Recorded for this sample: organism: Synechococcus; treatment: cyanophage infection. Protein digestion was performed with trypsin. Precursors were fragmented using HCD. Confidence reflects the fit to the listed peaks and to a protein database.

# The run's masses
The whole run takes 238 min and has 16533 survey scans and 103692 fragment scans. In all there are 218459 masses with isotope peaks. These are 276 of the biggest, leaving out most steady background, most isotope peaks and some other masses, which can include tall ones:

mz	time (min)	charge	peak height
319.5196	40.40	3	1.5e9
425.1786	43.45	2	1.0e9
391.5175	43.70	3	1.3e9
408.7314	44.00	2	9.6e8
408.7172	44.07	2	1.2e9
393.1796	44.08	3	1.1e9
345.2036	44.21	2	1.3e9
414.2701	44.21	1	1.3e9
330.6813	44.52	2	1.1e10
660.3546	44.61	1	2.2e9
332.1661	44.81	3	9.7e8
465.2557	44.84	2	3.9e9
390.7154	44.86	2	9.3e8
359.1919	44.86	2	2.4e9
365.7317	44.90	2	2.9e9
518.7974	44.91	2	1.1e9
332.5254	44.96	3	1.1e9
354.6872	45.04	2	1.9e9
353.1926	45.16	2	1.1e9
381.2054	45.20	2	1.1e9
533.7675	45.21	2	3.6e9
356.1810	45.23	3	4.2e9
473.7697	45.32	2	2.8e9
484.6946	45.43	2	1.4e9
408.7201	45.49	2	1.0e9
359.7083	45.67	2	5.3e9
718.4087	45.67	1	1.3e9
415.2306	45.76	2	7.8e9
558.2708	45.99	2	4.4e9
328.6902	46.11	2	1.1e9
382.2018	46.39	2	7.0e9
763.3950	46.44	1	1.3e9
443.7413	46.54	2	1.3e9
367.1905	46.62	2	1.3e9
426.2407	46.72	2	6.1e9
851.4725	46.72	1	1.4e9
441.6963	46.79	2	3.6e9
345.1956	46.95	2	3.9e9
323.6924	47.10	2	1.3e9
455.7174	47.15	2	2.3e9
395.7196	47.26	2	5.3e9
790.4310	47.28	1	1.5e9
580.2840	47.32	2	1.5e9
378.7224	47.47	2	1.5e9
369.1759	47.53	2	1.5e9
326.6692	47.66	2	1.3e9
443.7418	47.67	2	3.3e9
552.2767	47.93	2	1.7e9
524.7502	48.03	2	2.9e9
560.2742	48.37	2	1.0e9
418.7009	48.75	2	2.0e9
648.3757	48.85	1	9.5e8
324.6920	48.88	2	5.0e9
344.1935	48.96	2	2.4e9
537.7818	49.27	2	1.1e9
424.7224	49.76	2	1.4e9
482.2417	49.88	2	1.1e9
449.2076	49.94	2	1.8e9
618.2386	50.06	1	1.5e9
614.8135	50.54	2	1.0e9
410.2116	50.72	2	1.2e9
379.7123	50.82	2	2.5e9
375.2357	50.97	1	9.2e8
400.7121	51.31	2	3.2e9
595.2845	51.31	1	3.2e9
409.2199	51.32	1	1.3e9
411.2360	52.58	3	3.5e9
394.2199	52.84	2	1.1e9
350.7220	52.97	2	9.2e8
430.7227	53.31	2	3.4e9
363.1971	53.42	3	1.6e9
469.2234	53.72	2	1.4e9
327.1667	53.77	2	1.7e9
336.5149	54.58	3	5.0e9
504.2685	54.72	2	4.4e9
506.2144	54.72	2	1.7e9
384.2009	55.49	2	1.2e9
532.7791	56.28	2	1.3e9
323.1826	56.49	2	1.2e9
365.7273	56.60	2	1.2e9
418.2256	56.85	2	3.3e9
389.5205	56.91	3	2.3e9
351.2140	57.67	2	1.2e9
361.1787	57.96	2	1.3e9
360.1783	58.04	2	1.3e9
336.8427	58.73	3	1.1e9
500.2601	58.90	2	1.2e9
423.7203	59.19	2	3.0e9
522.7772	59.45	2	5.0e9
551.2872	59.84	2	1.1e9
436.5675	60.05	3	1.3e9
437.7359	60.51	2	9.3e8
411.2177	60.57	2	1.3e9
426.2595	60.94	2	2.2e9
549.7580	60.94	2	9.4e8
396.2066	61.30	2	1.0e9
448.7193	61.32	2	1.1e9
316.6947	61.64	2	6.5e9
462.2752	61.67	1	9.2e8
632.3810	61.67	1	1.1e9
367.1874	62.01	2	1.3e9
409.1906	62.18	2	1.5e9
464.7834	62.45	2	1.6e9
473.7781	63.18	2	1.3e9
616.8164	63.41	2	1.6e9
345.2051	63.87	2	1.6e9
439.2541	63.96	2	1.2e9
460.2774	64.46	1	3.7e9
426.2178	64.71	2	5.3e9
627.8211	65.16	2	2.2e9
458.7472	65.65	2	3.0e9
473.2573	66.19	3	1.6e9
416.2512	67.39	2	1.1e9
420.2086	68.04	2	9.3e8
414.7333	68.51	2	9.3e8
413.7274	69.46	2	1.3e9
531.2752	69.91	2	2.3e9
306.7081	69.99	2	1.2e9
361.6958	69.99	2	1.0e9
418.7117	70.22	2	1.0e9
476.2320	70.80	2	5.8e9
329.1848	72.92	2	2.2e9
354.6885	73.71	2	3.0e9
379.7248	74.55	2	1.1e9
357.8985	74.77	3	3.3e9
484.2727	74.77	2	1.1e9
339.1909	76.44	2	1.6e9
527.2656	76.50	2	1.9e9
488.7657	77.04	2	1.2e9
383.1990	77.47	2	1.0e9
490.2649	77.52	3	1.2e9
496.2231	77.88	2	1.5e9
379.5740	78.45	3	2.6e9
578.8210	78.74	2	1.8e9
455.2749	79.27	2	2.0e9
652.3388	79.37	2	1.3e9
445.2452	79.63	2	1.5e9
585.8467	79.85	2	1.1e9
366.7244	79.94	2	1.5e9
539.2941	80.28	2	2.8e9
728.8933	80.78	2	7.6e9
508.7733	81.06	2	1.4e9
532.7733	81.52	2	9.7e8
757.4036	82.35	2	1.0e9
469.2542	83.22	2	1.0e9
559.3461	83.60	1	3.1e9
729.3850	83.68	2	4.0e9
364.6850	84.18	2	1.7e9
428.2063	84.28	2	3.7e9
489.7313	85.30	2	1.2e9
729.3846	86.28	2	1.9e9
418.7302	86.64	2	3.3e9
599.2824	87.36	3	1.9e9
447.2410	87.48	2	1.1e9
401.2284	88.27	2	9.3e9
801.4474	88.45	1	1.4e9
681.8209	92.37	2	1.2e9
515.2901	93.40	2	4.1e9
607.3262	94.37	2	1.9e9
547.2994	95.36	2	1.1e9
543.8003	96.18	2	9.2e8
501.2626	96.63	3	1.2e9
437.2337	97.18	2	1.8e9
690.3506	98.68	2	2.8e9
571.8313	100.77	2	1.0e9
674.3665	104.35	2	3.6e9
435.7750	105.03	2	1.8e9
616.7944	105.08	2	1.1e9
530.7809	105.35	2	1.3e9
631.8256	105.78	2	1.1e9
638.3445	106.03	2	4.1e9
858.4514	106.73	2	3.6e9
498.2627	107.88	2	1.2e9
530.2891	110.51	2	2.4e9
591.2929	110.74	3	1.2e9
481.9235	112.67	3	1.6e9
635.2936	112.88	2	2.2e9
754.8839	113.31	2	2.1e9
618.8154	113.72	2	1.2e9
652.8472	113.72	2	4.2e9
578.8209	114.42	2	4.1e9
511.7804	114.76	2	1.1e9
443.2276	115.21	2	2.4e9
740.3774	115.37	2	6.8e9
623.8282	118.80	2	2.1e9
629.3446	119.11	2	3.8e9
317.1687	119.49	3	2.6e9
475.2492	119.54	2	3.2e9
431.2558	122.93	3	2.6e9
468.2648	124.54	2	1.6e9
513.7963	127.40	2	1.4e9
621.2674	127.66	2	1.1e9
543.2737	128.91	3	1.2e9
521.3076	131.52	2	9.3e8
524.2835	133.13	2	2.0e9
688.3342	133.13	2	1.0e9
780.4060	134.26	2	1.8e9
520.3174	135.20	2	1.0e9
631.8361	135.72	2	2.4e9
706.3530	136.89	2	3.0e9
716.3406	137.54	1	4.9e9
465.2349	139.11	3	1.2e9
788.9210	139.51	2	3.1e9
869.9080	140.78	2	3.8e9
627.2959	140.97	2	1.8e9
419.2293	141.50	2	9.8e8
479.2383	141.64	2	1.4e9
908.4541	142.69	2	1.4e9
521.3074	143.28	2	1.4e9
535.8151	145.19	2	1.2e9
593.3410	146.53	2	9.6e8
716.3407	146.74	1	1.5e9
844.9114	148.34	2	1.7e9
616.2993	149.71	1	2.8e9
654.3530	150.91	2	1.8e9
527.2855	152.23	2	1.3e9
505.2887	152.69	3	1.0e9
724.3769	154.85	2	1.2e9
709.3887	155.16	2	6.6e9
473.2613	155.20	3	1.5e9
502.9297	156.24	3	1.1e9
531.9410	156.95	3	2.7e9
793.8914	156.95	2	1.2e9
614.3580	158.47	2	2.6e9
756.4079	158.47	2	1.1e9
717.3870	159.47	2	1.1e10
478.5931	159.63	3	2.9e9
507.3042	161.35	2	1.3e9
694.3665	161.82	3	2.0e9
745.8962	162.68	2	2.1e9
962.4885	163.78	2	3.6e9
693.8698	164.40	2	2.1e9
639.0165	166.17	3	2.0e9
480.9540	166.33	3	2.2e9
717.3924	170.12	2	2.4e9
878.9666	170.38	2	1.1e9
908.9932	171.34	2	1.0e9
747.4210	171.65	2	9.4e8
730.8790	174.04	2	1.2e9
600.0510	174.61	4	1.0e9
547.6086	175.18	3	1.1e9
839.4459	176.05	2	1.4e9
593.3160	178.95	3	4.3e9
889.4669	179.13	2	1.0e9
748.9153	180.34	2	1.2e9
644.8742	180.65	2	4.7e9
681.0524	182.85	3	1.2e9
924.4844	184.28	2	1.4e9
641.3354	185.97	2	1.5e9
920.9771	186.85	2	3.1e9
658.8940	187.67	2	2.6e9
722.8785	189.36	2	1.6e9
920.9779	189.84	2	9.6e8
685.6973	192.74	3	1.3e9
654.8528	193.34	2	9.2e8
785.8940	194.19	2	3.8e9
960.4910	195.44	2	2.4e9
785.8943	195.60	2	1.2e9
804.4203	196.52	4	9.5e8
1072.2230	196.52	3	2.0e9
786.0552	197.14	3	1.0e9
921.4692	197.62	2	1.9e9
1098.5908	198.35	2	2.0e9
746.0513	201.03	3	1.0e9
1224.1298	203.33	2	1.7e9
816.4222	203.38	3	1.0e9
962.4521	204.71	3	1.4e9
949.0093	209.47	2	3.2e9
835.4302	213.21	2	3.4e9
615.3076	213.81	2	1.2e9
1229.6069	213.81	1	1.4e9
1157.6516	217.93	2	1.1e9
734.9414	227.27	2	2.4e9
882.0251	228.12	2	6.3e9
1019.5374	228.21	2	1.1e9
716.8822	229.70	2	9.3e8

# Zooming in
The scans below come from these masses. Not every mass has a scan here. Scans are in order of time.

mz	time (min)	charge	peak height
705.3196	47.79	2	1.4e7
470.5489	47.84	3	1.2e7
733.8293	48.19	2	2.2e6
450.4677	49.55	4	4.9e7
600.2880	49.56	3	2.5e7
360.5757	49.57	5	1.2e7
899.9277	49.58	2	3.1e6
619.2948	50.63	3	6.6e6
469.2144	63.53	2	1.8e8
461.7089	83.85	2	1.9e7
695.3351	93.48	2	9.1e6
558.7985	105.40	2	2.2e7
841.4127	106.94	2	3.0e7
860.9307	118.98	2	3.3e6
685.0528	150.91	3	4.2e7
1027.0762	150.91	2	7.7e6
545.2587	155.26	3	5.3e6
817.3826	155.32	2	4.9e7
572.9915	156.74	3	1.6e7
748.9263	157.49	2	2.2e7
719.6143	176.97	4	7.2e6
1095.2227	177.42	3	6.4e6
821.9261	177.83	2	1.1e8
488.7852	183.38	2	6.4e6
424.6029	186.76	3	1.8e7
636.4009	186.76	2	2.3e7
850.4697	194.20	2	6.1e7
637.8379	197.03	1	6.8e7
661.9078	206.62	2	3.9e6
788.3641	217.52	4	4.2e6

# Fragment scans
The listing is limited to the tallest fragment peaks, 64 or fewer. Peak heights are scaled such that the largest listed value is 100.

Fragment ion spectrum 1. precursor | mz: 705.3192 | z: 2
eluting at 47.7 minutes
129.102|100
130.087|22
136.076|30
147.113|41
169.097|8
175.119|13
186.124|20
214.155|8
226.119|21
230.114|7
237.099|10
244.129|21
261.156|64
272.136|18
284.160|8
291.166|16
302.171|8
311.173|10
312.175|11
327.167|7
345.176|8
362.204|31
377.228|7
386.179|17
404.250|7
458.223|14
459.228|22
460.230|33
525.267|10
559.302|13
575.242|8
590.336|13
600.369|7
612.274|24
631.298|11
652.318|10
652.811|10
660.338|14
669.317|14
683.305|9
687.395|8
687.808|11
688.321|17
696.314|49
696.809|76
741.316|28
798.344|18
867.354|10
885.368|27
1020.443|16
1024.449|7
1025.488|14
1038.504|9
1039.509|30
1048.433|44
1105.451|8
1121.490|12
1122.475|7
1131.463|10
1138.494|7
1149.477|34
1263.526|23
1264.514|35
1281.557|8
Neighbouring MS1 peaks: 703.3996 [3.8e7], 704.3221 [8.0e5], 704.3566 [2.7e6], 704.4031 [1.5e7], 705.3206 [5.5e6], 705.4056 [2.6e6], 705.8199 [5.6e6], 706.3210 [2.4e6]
Interpretation: RDNPEEGSYTNK, probability 0.99
Peak labels: 129.102: y1-H2O, 696.809: parent-NH3++, 261.156: y2, 696.314: parent-H2O++, 1048.433: b9, 147.113: y1, 1149.477: b10, 362.204: y3, 136.076: imm. Y, 741.316: b6, 885.368: b8, 612.274: b5, 1263.526: b11, 130.087: y1-NH3, 244.129: y2-NH3, 272.136: b2, 798.344: b7, 386.179: b3, 1020.443: a9, 669.317: y6, 1121.490: a10, 1131.463: b10-H2O, 867.354: b8-H2O, 525.267: y4, 345.176: y3-NH3, 575.242: b10++, 1138.494: y10

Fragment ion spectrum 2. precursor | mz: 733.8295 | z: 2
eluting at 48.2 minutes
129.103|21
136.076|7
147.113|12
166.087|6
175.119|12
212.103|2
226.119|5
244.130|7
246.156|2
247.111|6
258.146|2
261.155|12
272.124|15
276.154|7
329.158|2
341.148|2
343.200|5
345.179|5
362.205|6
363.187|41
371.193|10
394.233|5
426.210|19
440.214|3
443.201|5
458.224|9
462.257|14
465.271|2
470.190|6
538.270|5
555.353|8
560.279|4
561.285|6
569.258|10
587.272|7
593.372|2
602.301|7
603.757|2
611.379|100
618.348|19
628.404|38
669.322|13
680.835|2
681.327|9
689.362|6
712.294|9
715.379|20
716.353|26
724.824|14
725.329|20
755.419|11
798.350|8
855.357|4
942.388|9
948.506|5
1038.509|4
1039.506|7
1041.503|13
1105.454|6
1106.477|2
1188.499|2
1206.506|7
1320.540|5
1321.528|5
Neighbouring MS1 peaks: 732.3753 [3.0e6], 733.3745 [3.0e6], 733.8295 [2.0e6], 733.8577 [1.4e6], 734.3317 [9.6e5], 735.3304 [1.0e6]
Interpretation: RD(+57.02)NPEEGSYTNK, probability 0.40; alternatively (+57.02)-RDNPEEGSYTNK, probability 0.25
Peak labels (top candidate): 129.103: y1-H2O, 725.329: parent-NH3++, 724.824: parent-H2O++, 669.322: y6, 147.113: y1, 261.155: y2, 942.388: b8, 798.350: b6, 136.076: imm. Y, 244.130: y2-NH3, 1206.506: b10, 470.190: int NPEE, 1105.454: b9, 362.205: y3, 1320.540: b11, 345.179: y3-NH3, 443.201: b3, 855.357: b7, 341.148: int NPE, 603.757: b10++, 1188.499: b10-H2O, 329.158: b2

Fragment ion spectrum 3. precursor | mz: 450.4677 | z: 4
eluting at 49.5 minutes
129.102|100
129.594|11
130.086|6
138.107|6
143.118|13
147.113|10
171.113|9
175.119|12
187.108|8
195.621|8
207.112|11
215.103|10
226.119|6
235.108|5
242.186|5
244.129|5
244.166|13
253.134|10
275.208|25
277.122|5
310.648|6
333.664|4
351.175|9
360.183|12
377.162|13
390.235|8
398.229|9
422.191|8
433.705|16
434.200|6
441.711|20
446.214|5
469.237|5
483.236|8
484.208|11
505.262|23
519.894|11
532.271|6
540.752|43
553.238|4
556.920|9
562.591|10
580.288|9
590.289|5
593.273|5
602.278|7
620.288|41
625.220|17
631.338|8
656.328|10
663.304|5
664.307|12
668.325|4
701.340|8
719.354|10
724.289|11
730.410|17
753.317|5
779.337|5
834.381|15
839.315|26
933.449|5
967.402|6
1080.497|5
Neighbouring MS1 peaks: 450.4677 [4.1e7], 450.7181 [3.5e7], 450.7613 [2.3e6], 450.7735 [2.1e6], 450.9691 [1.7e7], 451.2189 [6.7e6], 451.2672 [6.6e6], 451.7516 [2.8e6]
Interpretation: IKDGDHAEVDVDDDKK, probability 0.99
Peak labels: 129.102: y1-H2O, 540.752: b10++, 620.288: y5, 275.208: y2, 505.262: y4, 433.705: b8++, 834.381: y7, 360.183: y6++, 519.894: y14+++, 129.594: y2-NH3++, 719.354: y6, 562.591: y15+++, 147.113: y1, 253.134: y4++, 215.103: int VD, 351.175: y6-H2O++, 195.621: y3++, 187.108: y3-NH3++, 390.235: y3, 483.236: b9++, 701.340: y6-H2O, 602.278: y5-H2O, 130.086: y1-NH3, 310.648: y5++, 138.107: y2++, 244.129: y4-H2O++, 242.186: b2, 779.337: y14++, 933.449: y8, 590.289: b11++, 446.214: parent-NH3++++, 1080.497: b10, 333.664: b6++

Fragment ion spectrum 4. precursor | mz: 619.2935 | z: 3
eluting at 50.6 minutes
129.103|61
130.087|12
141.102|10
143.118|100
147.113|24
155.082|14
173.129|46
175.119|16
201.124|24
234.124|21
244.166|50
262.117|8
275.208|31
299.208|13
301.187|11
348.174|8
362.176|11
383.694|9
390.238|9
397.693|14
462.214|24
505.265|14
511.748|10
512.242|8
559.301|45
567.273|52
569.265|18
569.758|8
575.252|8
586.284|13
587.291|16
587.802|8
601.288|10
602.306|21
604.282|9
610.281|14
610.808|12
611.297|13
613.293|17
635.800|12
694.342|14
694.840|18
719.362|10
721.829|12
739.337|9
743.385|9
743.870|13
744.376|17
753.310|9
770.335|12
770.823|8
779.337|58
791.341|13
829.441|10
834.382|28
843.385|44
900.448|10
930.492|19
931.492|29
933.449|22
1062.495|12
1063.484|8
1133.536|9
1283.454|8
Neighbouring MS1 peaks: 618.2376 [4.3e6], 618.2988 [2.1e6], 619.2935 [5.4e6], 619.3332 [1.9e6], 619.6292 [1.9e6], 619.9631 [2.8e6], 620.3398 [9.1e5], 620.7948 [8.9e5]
Interpretation: (+57.02)-IKDGDHAEVDVDDDKK, probability 0.45; alternatively IK(+57.02)DGDHAEVDVDDDKK, probability 0.25
Peak labels (top candidate): 143.118: a1, 129.103: y1-H2O, 779.337: y14++, 567.273: y10++, 843.385: y15++, 275.208: y2, 834.382: y7, 462.214: b8++, 147.113: y1, 933.449: y8, 569.265: b10++, 613.293: parent-H2O+++, 505.265: y4, 610.281: b11-NH3++, 397.693: b7++, 299.208: b2, 791.341: b14++, 586.284: b5, 721.829: y13++, 770.335: y14-H2O++, 130.087: y1-NH3, 1062.495: y9, 635.800: y11++, 362.176: b6++, 141.102: b2-H2O++, 719.362: y6, 511.748: b9++, 1133.536: y10, 390.238: y3, 770.823: y14-NH3++

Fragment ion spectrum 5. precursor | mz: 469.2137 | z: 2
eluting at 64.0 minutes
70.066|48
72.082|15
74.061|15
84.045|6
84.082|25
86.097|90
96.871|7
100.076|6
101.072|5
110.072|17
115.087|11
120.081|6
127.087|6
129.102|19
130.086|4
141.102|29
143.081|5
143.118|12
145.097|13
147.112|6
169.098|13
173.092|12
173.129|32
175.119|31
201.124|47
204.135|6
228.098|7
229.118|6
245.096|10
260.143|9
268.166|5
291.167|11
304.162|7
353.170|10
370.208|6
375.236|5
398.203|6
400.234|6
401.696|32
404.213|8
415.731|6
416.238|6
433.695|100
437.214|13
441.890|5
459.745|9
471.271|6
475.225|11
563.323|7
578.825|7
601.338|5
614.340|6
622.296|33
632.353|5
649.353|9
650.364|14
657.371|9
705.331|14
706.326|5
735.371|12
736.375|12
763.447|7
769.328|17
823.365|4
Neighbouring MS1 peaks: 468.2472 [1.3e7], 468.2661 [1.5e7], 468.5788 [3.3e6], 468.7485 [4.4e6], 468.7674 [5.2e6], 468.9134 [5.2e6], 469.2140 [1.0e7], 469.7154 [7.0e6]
Interpretation: APM(+15.99)FNADR, probability 0.99
Peak labels: 433.695: y7++, 70.066: imm. P, 622.296: y5, 401.696: y7-CH4SO++, 175.119: y1, 141.102: a2, 769.328: y6, 705.331: y6-CH4SO, 437.214: parent-CH4SO++, 169.098: b2, 475.225: y4, 120.081: imm. F

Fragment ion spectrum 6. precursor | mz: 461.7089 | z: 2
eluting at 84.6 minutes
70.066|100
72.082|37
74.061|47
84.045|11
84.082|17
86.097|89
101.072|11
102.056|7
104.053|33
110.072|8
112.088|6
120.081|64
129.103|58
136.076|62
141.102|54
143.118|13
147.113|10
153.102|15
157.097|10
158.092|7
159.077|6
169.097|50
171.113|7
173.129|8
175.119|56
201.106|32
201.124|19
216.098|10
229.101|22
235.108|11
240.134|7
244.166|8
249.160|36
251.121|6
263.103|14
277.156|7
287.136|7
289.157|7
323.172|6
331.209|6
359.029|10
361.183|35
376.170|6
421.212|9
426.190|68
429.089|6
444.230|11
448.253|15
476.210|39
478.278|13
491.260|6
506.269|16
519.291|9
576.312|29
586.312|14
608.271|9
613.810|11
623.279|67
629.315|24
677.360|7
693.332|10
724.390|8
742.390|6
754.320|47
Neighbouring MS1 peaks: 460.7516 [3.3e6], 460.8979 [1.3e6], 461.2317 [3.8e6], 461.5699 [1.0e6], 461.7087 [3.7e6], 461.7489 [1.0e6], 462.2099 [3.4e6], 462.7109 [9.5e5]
Relative to scan 5, this peptide measures about 15.01 Da lighter. Recurring here: that scan's b2 and y1. Moved by the same mass, divided by the ion's charge: that scan's y6 to 754.320, y7++ to 426.190.
Interpretation: APMFN(+0.98)ADR, probability 0.99
Peak labels: 70.066: imm. P, 426.190: y7++, 623.279: y5, 120.081: imm. F, 175.119: y1, 141.102: a2, 169.097: b2, 754.320: y6, 476.210: y4, 361.183: y3, 104.053: imm. M, 201.106: int PM-CO, 229.101: int PM, 263.103: int FN(+0.98), 235.108: int FN(+0.98)-CO, 158.092: y1-NH3, 112.088: imm. R-NH3, 376.170: int PMF

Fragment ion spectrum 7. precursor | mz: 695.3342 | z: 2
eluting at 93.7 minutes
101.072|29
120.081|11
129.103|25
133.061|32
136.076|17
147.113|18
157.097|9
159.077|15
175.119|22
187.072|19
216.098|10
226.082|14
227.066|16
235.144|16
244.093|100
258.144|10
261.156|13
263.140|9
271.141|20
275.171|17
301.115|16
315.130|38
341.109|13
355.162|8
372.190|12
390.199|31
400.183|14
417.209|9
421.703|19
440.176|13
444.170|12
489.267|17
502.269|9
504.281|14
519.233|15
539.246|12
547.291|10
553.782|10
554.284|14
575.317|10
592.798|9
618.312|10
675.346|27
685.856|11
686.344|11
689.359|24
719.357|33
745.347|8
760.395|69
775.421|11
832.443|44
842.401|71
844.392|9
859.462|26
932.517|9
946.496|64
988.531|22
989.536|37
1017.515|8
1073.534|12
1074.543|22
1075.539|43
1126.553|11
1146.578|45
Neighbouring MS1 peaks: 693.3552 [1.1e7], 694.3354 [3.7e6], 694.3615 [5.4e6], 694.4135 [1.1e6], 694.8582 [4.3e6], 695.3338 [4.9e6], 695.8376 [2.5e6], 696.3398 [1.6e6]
Interpretation: DQAESVANASLER, probability 0.99
Peak labels: 244.093: b2, 760.395: y7, 946.496: y9, 1146.578: y11, 1075.539: y10, 315.130: b3, 101.072: imm. Q, 859.462: y8, 689.359: y6, 175.119: y1, 227.066: b2-NH3, 226.082: b2-H2O, 504.281: y4, 372.190: y7-NH3++, 444.170: b4, 216.098: a2, 575.317: y5, 258.144: int SVA
Probably co-isolated: DAQGNQVWVDQK [z=2] - 147.113: y1, 187.072: b2, 275.171: y2, 390.199: y3, 489.267: y4, 675.346: y5, 1073.534: y9

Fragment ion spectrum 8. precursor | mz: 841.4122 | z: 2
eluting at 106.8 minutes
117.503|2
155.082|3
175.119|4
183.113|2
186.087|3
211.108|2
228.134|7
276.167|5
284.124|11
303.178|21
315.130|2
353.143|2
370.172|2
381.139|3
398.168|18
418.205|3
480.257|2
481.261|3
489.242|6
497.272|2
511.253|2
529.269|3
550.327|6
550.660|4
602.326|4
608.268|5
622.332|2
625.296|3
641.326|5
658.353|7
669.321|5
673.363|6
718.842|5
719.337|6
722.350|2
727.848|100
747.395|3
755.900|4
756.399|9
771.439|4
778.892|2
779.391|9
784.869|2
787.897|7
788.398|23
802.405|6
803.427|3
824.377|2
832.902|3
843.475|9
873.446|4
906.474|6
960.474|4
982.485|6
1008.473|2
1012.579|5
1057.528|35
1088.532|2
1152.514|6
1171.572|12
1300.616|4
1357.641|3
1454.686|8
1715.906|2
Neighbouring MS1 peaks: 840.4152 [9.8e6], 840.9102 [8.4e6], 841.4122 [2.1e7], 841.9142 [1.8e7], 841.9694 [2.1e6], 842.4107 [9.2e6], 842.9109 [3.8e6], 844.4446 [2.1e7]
Interpretation: LNPGENPSAEALADQR, probability 0.99
Peak labels: 727.848: y14++, 1057.528: y10, 303.178: y2, 398.168: int NPGE, 1171.572: y11, 284.124: int PGE, 1454.686: y14, 228.134: b2, 673.363: y6, 802.405: y7, 719.337: y14-NH3++, 489.242: y4, 718.842: y14-H2O++, 608.268: b6-NH3, 873.446: y8, 175.119: y1, 960.474: y9, 1300.616: y12, 602.326: y5, 625.296: b6, 529.269: y10++, 1357.641: y13, 832.902: parent-NH3++, 155.082: int PG, 418.205: y3, 722.350: b7, 370.172: int NPSA, 784.869: y15++, 511.253: b5, 315.130: int ADQ, 211.108: b2-NH3

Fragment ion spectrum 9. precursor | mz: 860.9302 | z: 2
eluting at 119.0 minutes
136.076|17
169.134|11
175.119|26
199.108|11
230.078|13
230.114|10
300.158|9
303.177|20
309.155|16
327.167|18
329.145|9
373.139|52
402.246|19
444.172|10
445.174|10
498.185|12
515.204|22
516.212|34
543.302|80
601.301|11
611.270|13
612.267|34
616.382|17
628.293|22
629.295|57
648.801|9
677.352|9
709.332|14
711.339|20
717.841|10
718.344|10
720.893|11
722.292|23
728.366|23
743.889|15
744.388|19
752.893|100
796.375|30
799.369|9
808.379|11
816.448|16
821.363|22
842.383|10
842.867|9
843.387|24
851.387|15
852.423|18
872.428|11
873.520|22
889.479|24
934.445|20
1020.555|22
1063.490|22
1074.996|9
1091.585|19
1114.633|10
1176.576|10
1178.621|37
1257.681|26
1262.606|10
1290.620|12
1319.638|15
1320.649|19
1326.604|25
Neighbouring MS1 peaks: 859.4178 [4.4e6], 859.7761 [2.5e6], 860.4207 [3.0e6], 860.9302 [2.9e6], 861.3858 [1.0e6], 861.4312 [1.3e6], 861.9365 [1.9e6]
Interpretation: DTPTQSAM(+15.99)GSITLVQR, probability 0.99
Peak labels: 752.893: y14++, 1178.621: y11, 612.267: b6-H2O, 175.119: y1, 873.520: y8, 1020.555: y9, 303.177: y2, 1320.649: b13 13C, 744.388: y14-NH3++, 402.246: y3, 1091.585: y10, 852.423: parent-NH3++, 327.167: int PTQ, 616.382: y5, 309.155: int PTQ-H2O, 743.889: y14-H2O++, 1319.638: b13, 720.893: y14-CH4SO++, 300.158: int TPT

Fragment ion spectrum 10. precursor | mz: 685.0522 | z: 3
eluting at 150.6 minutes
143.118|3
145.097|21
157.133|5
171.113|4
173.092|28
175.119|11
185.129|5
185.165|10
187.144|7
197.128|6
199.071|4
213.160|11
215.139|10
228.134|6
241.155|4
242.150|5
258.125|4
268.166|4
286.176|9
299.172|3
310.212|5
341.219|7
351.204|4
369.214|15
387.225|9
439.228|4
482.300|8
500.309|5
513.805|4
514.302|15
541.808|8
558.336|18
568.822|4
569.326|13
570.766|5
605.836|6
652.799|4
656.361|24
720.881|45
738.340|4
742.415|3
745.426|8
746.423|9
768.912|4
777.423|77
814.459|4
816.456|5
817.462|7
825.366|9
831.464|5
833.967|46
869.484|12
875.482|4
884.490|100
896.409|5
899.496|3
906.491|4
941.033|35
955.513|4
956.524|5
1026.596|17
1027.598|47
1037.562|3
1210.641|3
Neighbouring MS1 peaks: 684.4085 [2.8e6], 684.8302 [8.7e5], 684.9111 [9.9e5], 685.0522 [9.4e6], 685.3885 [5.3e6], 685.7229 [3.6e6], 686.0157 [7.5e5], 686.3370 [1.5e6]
Interpretation: TAITLLETQGRPVDAQALR, probability 0.99
Peak labels: 884.490: y16++, 777.423: y14++, 833.967: y15++, 720.881: y13++, 941.033: y17++, 173.092: b2, 656.361: y12++, 145.097: a2, 558.336: y5, 369.214: b4-H2O, 869.484: y8, 175.119: y1, 215.139: int IT, 387.225: b4, 286.176: b3, 482.300: b5-H2O, 541.808: y10++, 187.144: int IT-CO, 605.836: y11++, 197.128: int PV, 185.129: int AI, 157.133: int AI-CO, 500.309: b5, 875.482: y16-H2O++, 768.912: y14-NH3++, 268.166: b3-H2O
Probably co-isolated: VLQPLAGATLVER [z=2] - 213.160: b2, 341.219: b3, 745.426: y7, 816.456: y8, 1026.596: y10

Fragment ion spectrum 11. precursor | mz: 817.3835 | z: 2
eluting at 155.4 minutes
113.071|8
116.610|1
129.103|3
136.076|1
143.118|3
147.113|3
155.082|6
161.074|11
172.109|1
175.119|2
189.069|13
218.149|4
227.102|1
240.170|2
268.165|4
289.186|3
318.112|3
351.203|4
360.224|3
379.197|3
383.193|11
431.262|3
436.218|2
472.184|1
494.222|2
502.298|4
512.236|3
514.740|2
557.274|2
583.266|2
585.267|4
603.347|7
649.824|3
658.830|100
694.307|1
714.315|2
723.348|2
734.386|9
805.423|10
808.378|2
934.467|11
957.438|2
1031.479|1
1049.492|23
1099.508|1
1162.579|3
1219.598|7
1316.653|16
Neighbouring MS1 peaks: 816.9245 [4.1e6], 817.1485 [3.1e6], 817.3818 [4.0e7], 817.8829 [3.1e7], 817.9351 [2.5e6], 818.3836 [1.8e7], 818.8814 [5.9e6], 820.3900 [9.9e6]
Interpretation: GMEPGIDEAMTAAAAAK, probability 0.99
Peak labels: 658.830: y14++, 1049.492: y11, 1316.653: y14, 189.069: b2, 161.074: a2, 383.193: int PGID, 934.467: y10, 805.423: y9, 734.386: y8, 1219.598: y13, 603.347: y7, 155.082: int PG, 268.165: int PGI, 218.149: y2, 585.267: b6, 502.298: y6, 1162.579: y12, 512.236: int PGIDE, 318.112: b3, 289.186: y3, 360.224: y4, 147.113: y1, 649.824: y14-H2O++, 431.262: y5, 129.103: y1-H2O, 808.378: parent-H2O++, 557.274: a6, 723.348: y15++, 1031.479: y11-H2O, 227.102: int EP, 472.184: b5

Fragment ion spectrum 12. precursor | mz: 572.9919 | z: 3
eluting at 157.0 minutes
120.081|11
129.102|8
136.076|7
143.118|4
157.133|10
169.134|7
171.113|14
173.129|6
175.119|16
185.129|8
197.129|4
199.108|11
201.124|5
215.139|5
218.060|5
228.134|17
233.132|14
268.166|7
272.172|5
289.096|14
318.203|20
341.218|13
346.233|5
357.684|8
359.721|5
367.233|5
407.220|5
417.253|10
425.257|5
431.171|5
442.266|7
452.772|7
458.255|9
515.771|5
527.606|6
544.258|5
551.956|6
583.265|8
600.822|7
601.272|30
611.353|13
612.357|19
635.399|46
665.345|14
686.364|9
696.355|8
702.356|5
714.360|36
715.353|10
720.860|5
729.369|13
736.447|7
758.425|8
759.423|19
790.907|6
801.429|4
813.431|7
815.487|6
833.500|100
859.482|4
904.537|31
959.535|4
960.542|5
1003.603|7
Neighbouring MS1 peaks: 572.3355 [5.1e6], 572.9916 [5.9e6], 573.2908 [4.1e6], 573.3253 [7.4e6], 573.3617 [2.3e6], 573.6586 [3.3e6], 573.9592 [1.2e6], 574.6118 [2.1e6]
Interpretation: C(+57.02)GAAALGLVAPTPILHR, probability 0.99
Peak labels: 833.500: y7, 635.399: y5, 714.360: b8, 904.537: y8, 601.272: b7, 318.203: y5++, 175.119: y1, 171.113: int LG, 289.096: b3, 341.218: int GLVA, 199.108: int PT, 417.253: y7++, 157.133: int AL-CO, 686.364: a8, 185.129: int AL, 583.265: b7-H2O, 696.355: b8-H2O, 736.447: y6, 268.166: int VAP, 452.772: y8++, 1003.603: y9, 813.431: b9, 815.487: y7-H2O, 425.257: y3, 431.171: b5, 544.258: b6, 218.060: b2, 359.721: y6-H2O++, 143.118: int LG-CO

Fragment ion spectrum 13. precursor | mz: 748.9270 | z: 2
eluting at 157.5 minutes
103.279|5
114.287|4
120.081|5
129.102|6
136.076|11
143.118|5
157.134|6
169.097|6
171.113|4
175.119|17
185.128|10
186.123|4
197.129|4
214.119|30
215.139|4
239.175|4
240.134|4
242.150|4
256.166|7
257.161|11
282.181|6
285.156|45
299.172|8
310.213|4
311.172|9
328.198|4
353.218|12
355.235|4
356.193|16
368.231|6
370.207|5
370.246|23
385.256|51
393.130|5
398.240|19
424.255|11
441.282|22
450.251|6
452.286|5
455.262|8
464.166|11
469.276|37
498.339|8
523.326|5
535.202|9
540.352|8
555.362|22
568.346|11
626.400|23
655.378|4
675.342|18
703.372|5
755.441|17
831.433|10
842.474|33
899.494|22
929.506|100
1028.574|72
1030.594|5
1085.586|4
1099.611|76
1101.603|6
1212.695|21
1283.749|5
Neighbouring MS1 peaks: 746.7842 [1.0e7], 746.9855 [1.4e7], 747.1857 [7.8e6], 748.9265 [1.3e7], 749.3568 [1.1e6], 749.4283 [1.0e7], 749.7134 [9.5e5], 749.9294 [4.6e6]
Interpretation: GGVALAVSSEAGLPIR, probability 0.99
Peak labels: 929.506: y9, 1099.611: y11, 1028.574: y10, 385.256: y3, 285.156: b4, 469.276: b6, 842.474: y8, 214.119: b3, 626.400: y6, 370.246: a5, 441.282: a6, 555.362: y5, 1212.695: y12, 398.240: b5, 175.119: y1, 755.441: y7, 568.346: b7, 257.161: a4, 185.128: int AL, 498.339: y4, 540.352: a7, 256.166: int ALA, 368.231: y3-NH3, 157.134: int AL-CO, 143.118: int VA-CO, 655.378: b8, 171.113: int VA, 186.123: a3, 242.150: int AGL, 355.235: int VALA

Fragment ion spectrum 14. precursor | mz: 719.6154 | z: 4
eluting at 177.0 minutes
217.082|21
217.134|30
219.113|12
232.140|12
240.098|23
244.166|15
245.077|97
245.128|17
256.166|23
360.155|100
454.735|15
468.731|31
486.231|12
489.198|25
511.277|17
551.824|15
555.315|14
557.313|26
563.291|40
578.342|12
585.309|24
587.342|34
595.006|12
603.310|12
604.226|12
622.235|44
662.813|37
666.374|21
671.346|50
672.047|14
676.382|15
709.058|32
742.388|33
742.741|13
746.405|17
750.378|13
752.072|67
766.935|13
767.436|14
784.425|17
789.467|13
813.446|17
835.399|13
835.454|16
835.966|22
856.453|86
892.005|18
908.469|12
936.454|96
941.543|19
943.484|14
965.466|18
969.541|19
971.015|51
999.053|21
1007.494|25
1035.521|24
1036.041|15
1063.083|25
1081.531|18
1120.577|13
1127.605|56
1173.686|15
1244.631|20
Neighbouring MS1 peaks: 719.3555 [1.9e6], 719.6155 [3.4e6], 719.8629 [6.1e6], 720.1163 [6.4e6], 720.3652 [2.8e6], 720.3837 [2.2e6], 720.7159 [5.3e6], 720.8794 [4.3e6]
Interpretation: ALAIHRPELTAPYVHLVDQEPFDED, probability 0.90
Peak labels: 360.155: int PFD, 245.077: y2-H2O, 752.072: b20+++, 1127.605: b20++, 622.235: y5, 587.342: b11++, 709.058: b19+++, 557.313: b15+++, 489.198: int EPFD, 1063.083: b19++, 256.166: b3, 999.053: b18++, 666.374: b18+++, 941.543: b17++, 892.005: b16++, 784.425: b21+++, 551.824: b10++, 1173.686: b11, 767.436: b14++ 13C, 766.935: b14++, 595.006: b16+++, 604.226: y5-H2O, 578.342: b11-H2O++

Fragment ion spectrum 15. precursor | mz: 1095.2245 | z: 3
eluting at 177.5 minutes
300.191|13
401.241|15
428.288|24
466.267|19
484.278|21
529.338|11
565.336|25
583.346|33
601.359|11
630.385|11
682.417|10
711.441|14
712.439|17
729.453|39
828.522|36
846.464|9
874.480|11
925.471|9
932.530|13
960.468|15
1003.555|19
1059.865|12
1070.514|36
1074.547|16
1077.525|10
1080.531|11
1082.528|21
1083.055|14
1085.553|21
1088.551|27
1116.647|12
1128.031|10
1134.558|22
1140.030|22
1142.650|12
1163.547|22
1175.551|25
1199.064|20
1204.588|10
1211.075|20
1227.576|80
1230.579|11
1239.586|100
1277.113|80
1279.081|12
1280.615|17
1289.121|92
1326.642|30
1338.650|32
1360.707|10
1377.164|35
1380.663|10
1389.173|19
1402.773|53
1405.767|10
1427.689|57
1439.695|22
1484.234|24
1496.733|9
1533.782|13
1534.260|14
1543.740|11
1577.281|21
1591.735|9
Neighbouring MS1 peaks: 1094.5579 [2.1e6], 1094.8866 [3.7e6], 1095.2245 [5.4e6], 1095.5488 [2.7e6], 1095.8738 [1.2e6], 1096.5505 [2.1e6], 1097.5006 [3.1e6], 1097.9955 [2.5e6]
Interpretation: KSVITTVVGAADSASRFPSASDMESVQGSIQR via the M+2 peak, probability 0.90
Peak labels: 1239.586: b25-NH3++, 1289.121: b26-NH3++, 1227.576: y24++, 1277.113: y25++, 1427.689: y28++, 729.453: b7, 1070.514: y20++, 828.522: b8, 1377.164: y27++, 1326.642: y26++, 1088.551: parent-H2O+++, 428.288: b4, 1484.234: y29++, 1134.558: y10, 1163.547: y22++, 1577.281: y31++, 1199.064: y23++, 712.439: b7-H2O 13C, 1074.547: b22++, 401.241: int SVIT, 711.441: b7-H2O, 1533.782: y30++, 300.191: int SVI, 1142.650: b12, 529.338: b5, 630.385: b6, 874.480: y8, 1128.031: y21++, 1204.588: b24++, 1591.735: y15

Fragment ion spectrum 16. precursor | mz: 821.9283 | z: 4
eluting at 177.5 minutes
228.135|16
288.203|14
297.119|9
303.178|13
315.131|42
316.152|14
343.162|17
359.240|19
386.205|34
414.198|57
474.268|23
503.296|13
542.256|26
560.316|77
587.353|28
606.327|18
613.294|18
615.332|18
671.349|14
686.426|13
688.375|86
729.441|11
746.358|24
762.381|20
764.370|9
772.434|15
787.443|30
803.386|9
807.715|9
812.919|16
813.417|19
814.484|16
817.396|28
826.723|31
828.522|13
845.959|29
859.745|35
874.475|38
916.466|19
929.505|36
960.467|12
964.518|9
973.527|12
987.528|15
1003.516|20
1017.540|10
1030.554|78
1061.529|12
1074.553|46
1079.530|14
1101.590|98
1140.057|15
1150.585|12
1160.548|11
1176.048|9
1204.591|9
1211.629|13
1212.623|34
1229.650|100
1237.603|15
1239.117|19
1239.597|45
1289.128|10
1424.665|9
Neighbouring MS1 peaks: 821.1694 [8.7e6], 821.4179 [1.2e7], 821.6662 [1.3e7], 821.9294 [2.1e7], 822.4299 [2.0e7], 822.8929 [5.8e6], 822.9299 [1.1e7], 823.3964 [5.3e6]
Interpretation: KSVITTVVGAADSASRFPSASDMESVQGSIQR via the M+3 peak, probability 0.90
Peak labels: 688.375: y6, 560.316: y5, 1074.553: b22++, 1239.597: b25-NH3++, 315.131: int GAAD, 874.475: y8, 386.205: int QGSI, 787.443: y7, 845.959: b17++, 1003.516: y9, 1239.117: b25-H2O++, 606.327: b13-H2O++, 615.332: b13++, 343.162: int PSAS, 228.135: int VQ, 1140.057: b23++, 772.434: b16++, 671.349: y6-NH3, 316.152: int ESV, 828.522: b8, 303.178: y2, 503.296: y4, 973.527: b20++, 729.441: b7, 1289.128: b26-NH3++, 964.518: b20-H2O++, 803.386: b24+++, 1204.591: b24++

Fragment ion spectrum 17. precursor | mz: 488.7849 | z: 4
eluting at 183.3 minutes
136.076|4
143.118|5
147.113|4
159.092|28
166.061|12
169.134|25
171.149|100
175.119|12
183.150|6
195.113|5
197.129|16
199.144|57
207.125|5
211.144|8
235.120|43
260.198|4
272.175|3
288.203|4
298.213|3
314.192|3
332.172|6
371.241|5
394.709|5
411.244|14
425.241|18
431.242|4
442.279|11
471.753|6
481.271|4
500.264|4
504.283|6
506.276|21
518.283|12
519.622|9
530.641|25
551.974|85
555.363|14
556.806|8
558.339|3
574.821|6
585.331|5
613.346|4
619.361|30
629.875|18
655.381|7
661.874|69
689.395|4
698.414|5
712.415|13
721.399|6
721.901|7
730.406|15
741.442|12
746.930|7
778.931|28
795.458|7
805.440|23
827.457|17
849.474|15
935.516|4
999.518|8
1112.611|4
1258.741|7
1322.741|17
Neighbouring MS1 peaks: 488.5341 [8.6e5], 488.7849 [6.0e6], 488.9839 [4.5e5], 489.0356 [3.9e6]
Interpretation: VVVPPHPLIGHWLAM(+15.99)LR via the M+1 peak, probability 0.99
Peak labels: 171.149: a2, 551.974: y14+++, 661.874: y11++, 199.144: b2, 235.120: int PH, 619.361: y5, 159.092: imm. W, 778.931: y13++, 169.134: int VP-CO, 805.440: y6, 506.276: y4, 629.875: y11-CH4SO++, 827.457: y14++, 1322.741: y11, 197.129: int VP, 730.406: y12++, 555.363: y5-CH4SO, 741.442: y6-CH4SO, 175.119: y1, 442.279: y4-CH4SO, 519.622: y13+++, 999.518: y8, 211.144: int PL, 556.806: y9++, 795.458: y14-CH4SO++, 746.930: y13-CH4SO++, 1258.741: y11-CH4SO, 183.150: int PL-CO, 332.172: int PPH, 471.753: y7++, 207.125: int PH-CO, 195.113: int PP, 394.709: y6-NH3++, 371.241: y3-CH4SO, 613.346: y10++, 288.203: y2, 431.242: int VPPH, 500.264: y8++, 935.516: y8-CH4SO, 1112.611: y9, 558.339: int PHPLI, 298.213: b3

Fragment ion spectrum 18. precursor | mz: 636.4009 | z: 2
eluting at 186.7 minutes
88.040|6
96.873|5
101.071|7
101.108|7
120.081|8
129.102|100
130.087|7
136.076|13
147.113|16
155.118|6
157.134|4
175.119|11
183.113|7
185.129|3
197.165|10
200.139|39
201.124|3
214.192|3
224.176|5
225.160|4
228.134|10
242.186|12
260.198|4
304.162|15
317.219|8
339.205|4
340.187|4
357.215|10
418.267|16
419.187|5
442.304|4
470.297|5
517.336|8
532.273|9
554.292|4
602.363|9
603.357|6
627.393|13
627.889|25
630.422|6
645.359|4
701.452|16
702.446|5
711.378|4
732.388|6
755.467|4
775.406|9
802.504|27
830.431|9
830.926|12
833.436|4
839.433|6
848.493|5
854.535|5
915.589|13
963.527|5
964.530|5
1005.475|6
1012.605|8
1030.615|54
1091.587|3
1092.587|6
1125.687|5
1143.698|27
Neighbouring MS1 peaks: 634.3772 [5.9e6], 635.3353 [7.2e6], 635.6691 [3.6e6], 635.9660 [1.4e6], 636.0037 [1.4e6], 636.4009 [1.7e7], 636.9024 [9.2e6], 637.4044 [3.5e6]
Interpretation: KLDLTALVTGLK, probability 0.99
Peak labels: 129.102: y1-H2O, 1030.615: y10, 1143.698: y11, 802.504: y8, 627.889: parent-NH3++, 418.267: y4, 147.113: y1, 701.452: y7, 915.589: y9, 627.393: parent-H2O++, 242.186: b2, 357.215: b3, 517.336: y5, 317.219: y3, 1012.605: b10, 101.108: a1, 183.113: int VT-H2O, 130.087: y1-NH3, 630.422: y6, 88.040: imm. D, 854.535: b8, 470.297: b4, 224.176: b2-H2O, 1125.687: b11, 755.467: b7, 442.304: a4, 225.160: b2-NH3, 340.187: b3-NH3, 157.134: int AL-CO, 260.198: y2, 339.205: b3-H2O, 201.124: int VT, 214.192: a2, 185.129: int AL

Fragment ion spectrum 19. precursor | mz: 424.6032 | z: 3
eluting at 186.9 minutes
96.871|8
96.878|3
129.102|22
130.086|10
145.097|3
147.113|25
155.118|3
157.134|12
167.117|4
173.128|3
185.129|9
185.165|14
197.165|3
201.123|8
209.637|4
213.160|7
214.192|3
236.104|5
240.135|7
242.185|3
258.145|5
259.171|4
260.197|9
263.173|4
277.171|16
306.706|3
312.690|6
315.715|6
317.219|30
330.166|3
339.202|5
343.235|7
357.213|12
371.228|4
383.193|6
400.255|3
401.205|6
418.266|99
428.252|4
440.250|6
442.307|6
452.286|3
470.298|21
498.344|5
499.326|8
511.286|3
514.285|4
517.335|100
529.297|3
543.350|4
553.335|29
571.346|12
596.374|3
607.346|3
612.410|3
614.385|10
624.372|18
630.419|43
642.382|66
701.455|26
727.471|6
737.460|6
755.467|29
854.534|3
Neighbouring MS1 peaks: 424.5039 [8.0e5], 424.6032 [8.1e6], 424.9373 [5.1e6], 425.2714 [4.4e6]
The same neutral mass as scan 18, in a different charge state and at about the same time. Recurring here: scan 18's b8, y1, y2, y3, y4, y5, y6 and y7.
Interpretation: KLDLTALVTGLK, probability 0.99
Peak labels: 517.335: y5, 418.266: y4, 642.382: b6, 630.419: y6, 317.219: y3, 553.335: b5-H2O, 755.467: b7, 701.455: y7, 147.113: y1, 129.102: y1-H2O, 470.298: b4, 624.372: b6-H2O, 277.171: b5-H2O++, 185.165: int LV-CO, 571.346: b5, 157.134: int AL-CO, 357.213: b3, 130.086: y1-NH3, 614.385: a6, 260.197: y2, 185.129: int AL, 499.326: y5-H2O, 201.123: y4-NH3++, 213.160: int LV, 240.135: int VTG-H2O, 727.471: a7, 312.690: b6-H2O++, 401.205: int DLTA, 737.460: b7-H2O, 315.715: y6++, 258.145: int VTG, 339.202: b3-H2O, 209.637: y4++, 371.228: int LVTG, 543.350: a5, 259.171: y5++, 214.192: a2, 612.410: y6-H2O, 330.166: int DLT, 452.286: b4-H2O, 400.255: y4-H2O, 306.706: y6-H2O++, 242.185: b2, 854.534: b8

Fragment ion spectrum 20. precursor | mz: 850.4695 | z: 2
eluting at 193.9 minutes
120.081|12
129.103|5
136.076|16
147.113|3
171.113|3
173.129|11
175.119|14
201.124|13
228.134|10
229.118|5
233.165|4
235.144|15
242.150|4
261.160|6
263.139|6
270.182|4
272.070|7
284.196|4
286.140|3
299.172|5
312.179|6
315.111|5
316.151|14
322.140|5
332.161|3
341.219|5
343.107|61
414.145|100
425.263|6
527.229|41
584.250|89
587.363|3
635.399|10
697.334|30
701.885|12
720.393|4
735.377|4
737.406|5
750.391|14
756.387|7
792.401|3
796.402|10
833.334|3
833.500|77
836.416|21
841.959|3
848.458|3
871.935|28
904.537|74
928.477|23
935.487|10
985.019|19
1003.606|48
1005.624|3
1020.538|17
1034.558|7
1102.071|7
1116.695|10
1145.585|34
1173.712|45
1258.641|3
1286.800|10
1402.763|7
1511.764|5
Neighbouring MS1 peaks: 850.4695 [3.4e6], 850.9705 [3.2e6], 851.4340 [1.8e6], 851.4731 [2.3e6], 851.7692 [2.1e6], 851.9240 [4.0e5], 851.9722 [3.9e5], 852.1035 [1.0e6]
Compared with scan 12, the neutral mass is about 17.03 Da lighter. The peaks in common include that scan's y1, y3, y5, y7, y8 and y9. Moved by the same mass: that scan's b3 to 272.070, b5 to 414.145, b6 to 527.229, b7 to 584.250, b8 to 697.334.
Interpretation: C(+39.99)GAAALGLVAPTPILHR, probability 0.70
Peak labels: 414.145: b5, 584.250: b7, 833.500: y7, 904.537: y8, 343.107: b4, 1003.606: y9, 1173.712: y11, 527.229: b6, 697.334: b8, 175.119: y1, 796.402: b9, 1116.695: y10, 1286.800: y12, 635.399: y5, 272.070: b3, 312.179: y2, 425.263: y3, 315.111: a4, 341.219: int GLVA, 242.150: int ALG, 270.182: int GLV, 284.196: int LGL, 841.959: parent-NH3++, 171.113: int LG, 587.363: y11++

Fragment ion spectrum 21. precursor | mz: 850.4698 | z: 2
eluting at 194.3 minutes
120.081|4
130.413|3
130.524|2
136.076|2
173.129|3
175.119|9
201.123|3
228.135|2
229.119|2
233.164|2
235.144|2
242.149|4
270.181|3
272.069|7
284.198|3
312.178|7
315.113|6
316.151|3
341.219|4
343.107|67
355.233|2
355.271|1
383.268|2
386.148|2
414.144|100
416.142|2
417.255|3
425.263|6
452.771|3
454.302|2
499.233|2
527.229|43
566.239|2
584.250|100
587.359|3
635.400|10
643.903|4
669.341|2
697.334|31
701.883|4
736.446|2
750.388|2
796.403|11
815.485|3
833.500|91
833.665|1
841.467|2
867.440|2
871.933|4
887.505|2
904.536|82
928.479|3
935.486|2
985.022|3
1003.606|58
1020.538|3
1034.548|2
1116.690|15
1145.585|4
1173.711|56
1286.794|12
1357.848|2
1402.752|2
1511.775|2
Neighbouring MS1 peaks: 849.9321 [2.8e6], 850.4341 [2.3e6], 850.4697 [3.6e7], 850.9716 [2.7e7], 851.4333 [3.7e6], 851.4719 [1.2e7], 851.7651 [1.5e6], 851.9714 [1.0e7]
Against scan 12, this peptide measures about 17.03 Da lighter. Shared peaks include scan 12's y1, y3, y5, y6, y7, y8, y8++ and y9. Moved by the same mass: that scan's b3 to 272.069, b5 to 414.144, b6 to 527.229, b7 to 584.250, b8 to 697.334.
Interpretation: C(+39.99)GAAALGLVAPTPILHR, probability 0.70
Peak labels: 414.144: b5, 584.250: b7, 833.500: y7, 904.536: y8, 343.107: b4, 1003.606: y9, 1173.711: y11, 527.229: b6, 697.334: b8, 1116.690: y10, 1286.794: y12, 796.403: b9, 635.400: y5, 175.119: y1, 312.178: y2, 272.069: b3, 425.263: y3, 315.113: a4, 341.219: int GLVA, 242.149: int ALG, 643.903: y12++, 587.359: y11++, 452.771: y8++, 270.181: int GLV, 284.198: int LGL, 815.485: y7-H2O, 386.148: a5, 887.505: y8-NH3, 669.341: a8, 841.467: parent-H2O++, 736.446: y6, 355.233: int ALGL, 499.233: a6, 566.239: b7-H2O, 867.440: b10, 383.268: int LGLV

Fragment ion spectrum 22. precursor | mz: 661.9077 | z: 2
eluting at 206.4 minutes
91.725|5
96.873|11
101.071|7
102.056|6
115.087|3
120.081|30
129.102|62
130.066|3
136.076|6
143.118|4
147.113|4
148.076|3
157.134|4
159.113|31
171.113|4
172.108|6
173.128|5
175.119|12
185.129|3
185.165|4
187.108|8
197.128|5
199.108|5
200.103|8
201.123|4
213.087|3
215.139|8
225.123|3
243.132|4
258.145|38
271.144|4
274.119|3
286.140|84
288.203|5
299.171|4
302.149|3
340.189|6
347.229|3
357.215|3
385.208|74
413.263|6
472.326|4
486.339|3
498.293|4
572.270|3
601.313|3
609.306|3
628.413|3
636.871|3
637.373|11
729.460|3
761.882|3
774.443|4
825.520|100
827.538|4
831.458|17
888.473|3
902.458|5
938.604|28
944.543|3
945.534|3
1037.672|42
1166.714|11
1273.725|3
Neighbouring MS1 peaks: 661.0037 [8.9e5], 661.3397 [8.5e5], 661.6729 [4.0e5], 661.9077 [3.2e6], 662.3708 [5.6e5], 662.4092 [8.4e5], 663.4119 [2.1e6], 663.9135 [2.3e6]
Interpretation: (+57.02)-VEVIPLEVVLR, probability 0.80
Peak labels: 825.520: y7, 286.140: b2, 385.208: b3, 129.102: a1, 1037.672: y9, 258.145: a2, 938.604: y8, 175.119: y1, 1166.714: y10, 215.139: int LE-CO, 413.263: y7++, 102.056: imm. E, 340.189: int PLE, 288.203: y2, 498.293: b4, 243.132: int LE, 225.123: int LE-H2O, 486.339: y4, 357.215: a3

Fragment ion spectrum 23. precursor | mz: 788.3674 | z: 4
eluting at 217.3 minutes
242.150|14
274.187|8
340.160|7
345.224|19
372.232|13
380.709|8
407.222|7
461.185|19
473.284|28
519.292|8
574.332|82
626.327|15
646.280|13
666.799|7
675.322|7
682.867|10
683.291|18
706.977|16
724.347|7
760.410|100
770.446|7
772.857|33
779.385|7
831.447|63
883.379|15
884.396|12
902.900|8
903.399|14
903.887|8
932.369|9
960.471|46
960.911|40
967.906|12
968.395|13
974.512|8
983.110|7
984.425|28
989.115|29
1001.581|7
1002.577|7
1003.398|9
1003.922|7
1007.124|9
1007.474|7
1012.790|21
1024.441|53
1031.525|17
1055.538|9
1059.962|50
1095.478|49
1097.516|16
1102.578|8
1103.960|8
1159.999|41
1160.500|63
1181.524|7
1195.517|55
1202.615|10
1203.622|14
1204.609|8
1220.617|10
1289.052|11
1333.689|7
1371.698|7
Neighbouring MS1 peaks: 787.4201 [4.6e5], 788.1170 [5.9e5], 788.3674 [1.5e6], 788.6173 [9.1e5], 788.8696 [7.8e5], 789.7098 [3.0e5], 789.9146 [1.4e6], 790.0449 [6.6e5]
Interpretation: IAEEDGRQDDADRWFDQAAEAWTQAVR via the M+1 peak, probability 0.90
Peak labels: 760.410: y6, 574.332: y5, 1160.500: b20++ 13C, 831.447: y7, 1195.517: b21++, 1024.441: b17++, 1059.962: b18++, 1095.478: b19++, 1159.999: b20++, 989.115: y25+++, 473.284: y4, 1012.790: y26+++, 345.224: y3, 683.291: b17+++, 1031.525: y9, 706.977: b18+++, 903.399: b15++ 13C, 274.187: y2, 902.900: b15++, 380.709: y6++, 407.222: y7-H2O++, 1181.524: y20-NH3++

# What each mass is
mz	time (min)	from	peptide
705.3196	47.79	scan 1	RDNPEEGSYTNK
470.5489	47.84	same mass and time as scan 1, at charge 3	RDNPEEGSYTNK
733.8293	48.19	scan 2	RD(+57.02)NPEEGSYTNK (only a guess)
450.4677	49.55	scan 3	IKDGDHAEVDVDDDKK
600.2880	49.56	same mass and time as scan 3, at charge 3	IKDGDHAEVDVDDDKK
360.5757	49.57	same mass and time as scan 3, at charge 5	IKDGDHAEVDVDDDKK
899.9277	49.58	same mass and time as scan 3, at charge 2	IKDGDHAEVDVDDDKK
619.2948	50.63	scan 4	(+57.02)-IKDGDHAEVDVDDDKK (only a guess)
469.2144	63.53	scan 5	APM(+15.99)FNADR
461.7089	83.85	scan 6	APMFN(+0.98)ADR
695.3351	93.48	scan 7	DQAESVANASLER
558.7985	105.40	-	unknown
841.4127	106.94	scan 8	LNPGENPSAEALADQR
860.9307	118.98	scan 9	DTPTQSAM(+15.99)GSITLVQR
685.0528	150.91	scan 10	TAITLLETQGRPVDAQALR
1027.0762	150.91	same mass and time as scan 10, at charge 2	TAITLLETQGRPVDAQALR
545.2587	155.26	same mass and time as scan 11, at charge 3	GMEPGIDEAMTAAAAAK
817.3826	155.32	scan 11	GMEPGIDEAMTAAAAAK
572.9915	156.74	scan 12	C(+57.02)GAAALGLVAPTPILHR
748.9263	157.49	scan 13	GGVALAVSSEAGLPIR
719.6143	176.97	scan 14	ALAIHRPELTAPYVHLVDQEPFDED
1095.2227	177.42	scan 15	KSVITTVVGAADSASRFPSASDMESVQGSIQR via the M+2 peak
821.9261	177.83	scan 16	KSVITTVVGAADSASRFPSASDMESVQGSIQR via the M+3 peak
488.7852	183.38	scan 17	VVVPPHPLIGHWLAM(+15.99)LR via the M+1 peak
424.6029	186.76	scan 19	KLDLTALVTGLK
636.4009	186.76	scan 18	KLDLTALVTGLK
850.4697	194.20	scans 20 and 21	C(+39.99)GAAALGLVAPTPILHR (uncertain)
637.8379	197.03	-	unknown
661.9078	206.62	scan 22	(+57.02)-VEVIPLEVVLR (uncertain)
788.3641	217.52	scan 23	IAEEDGRQDDADRWFDQAAEAWTQAVR via the M+1 peak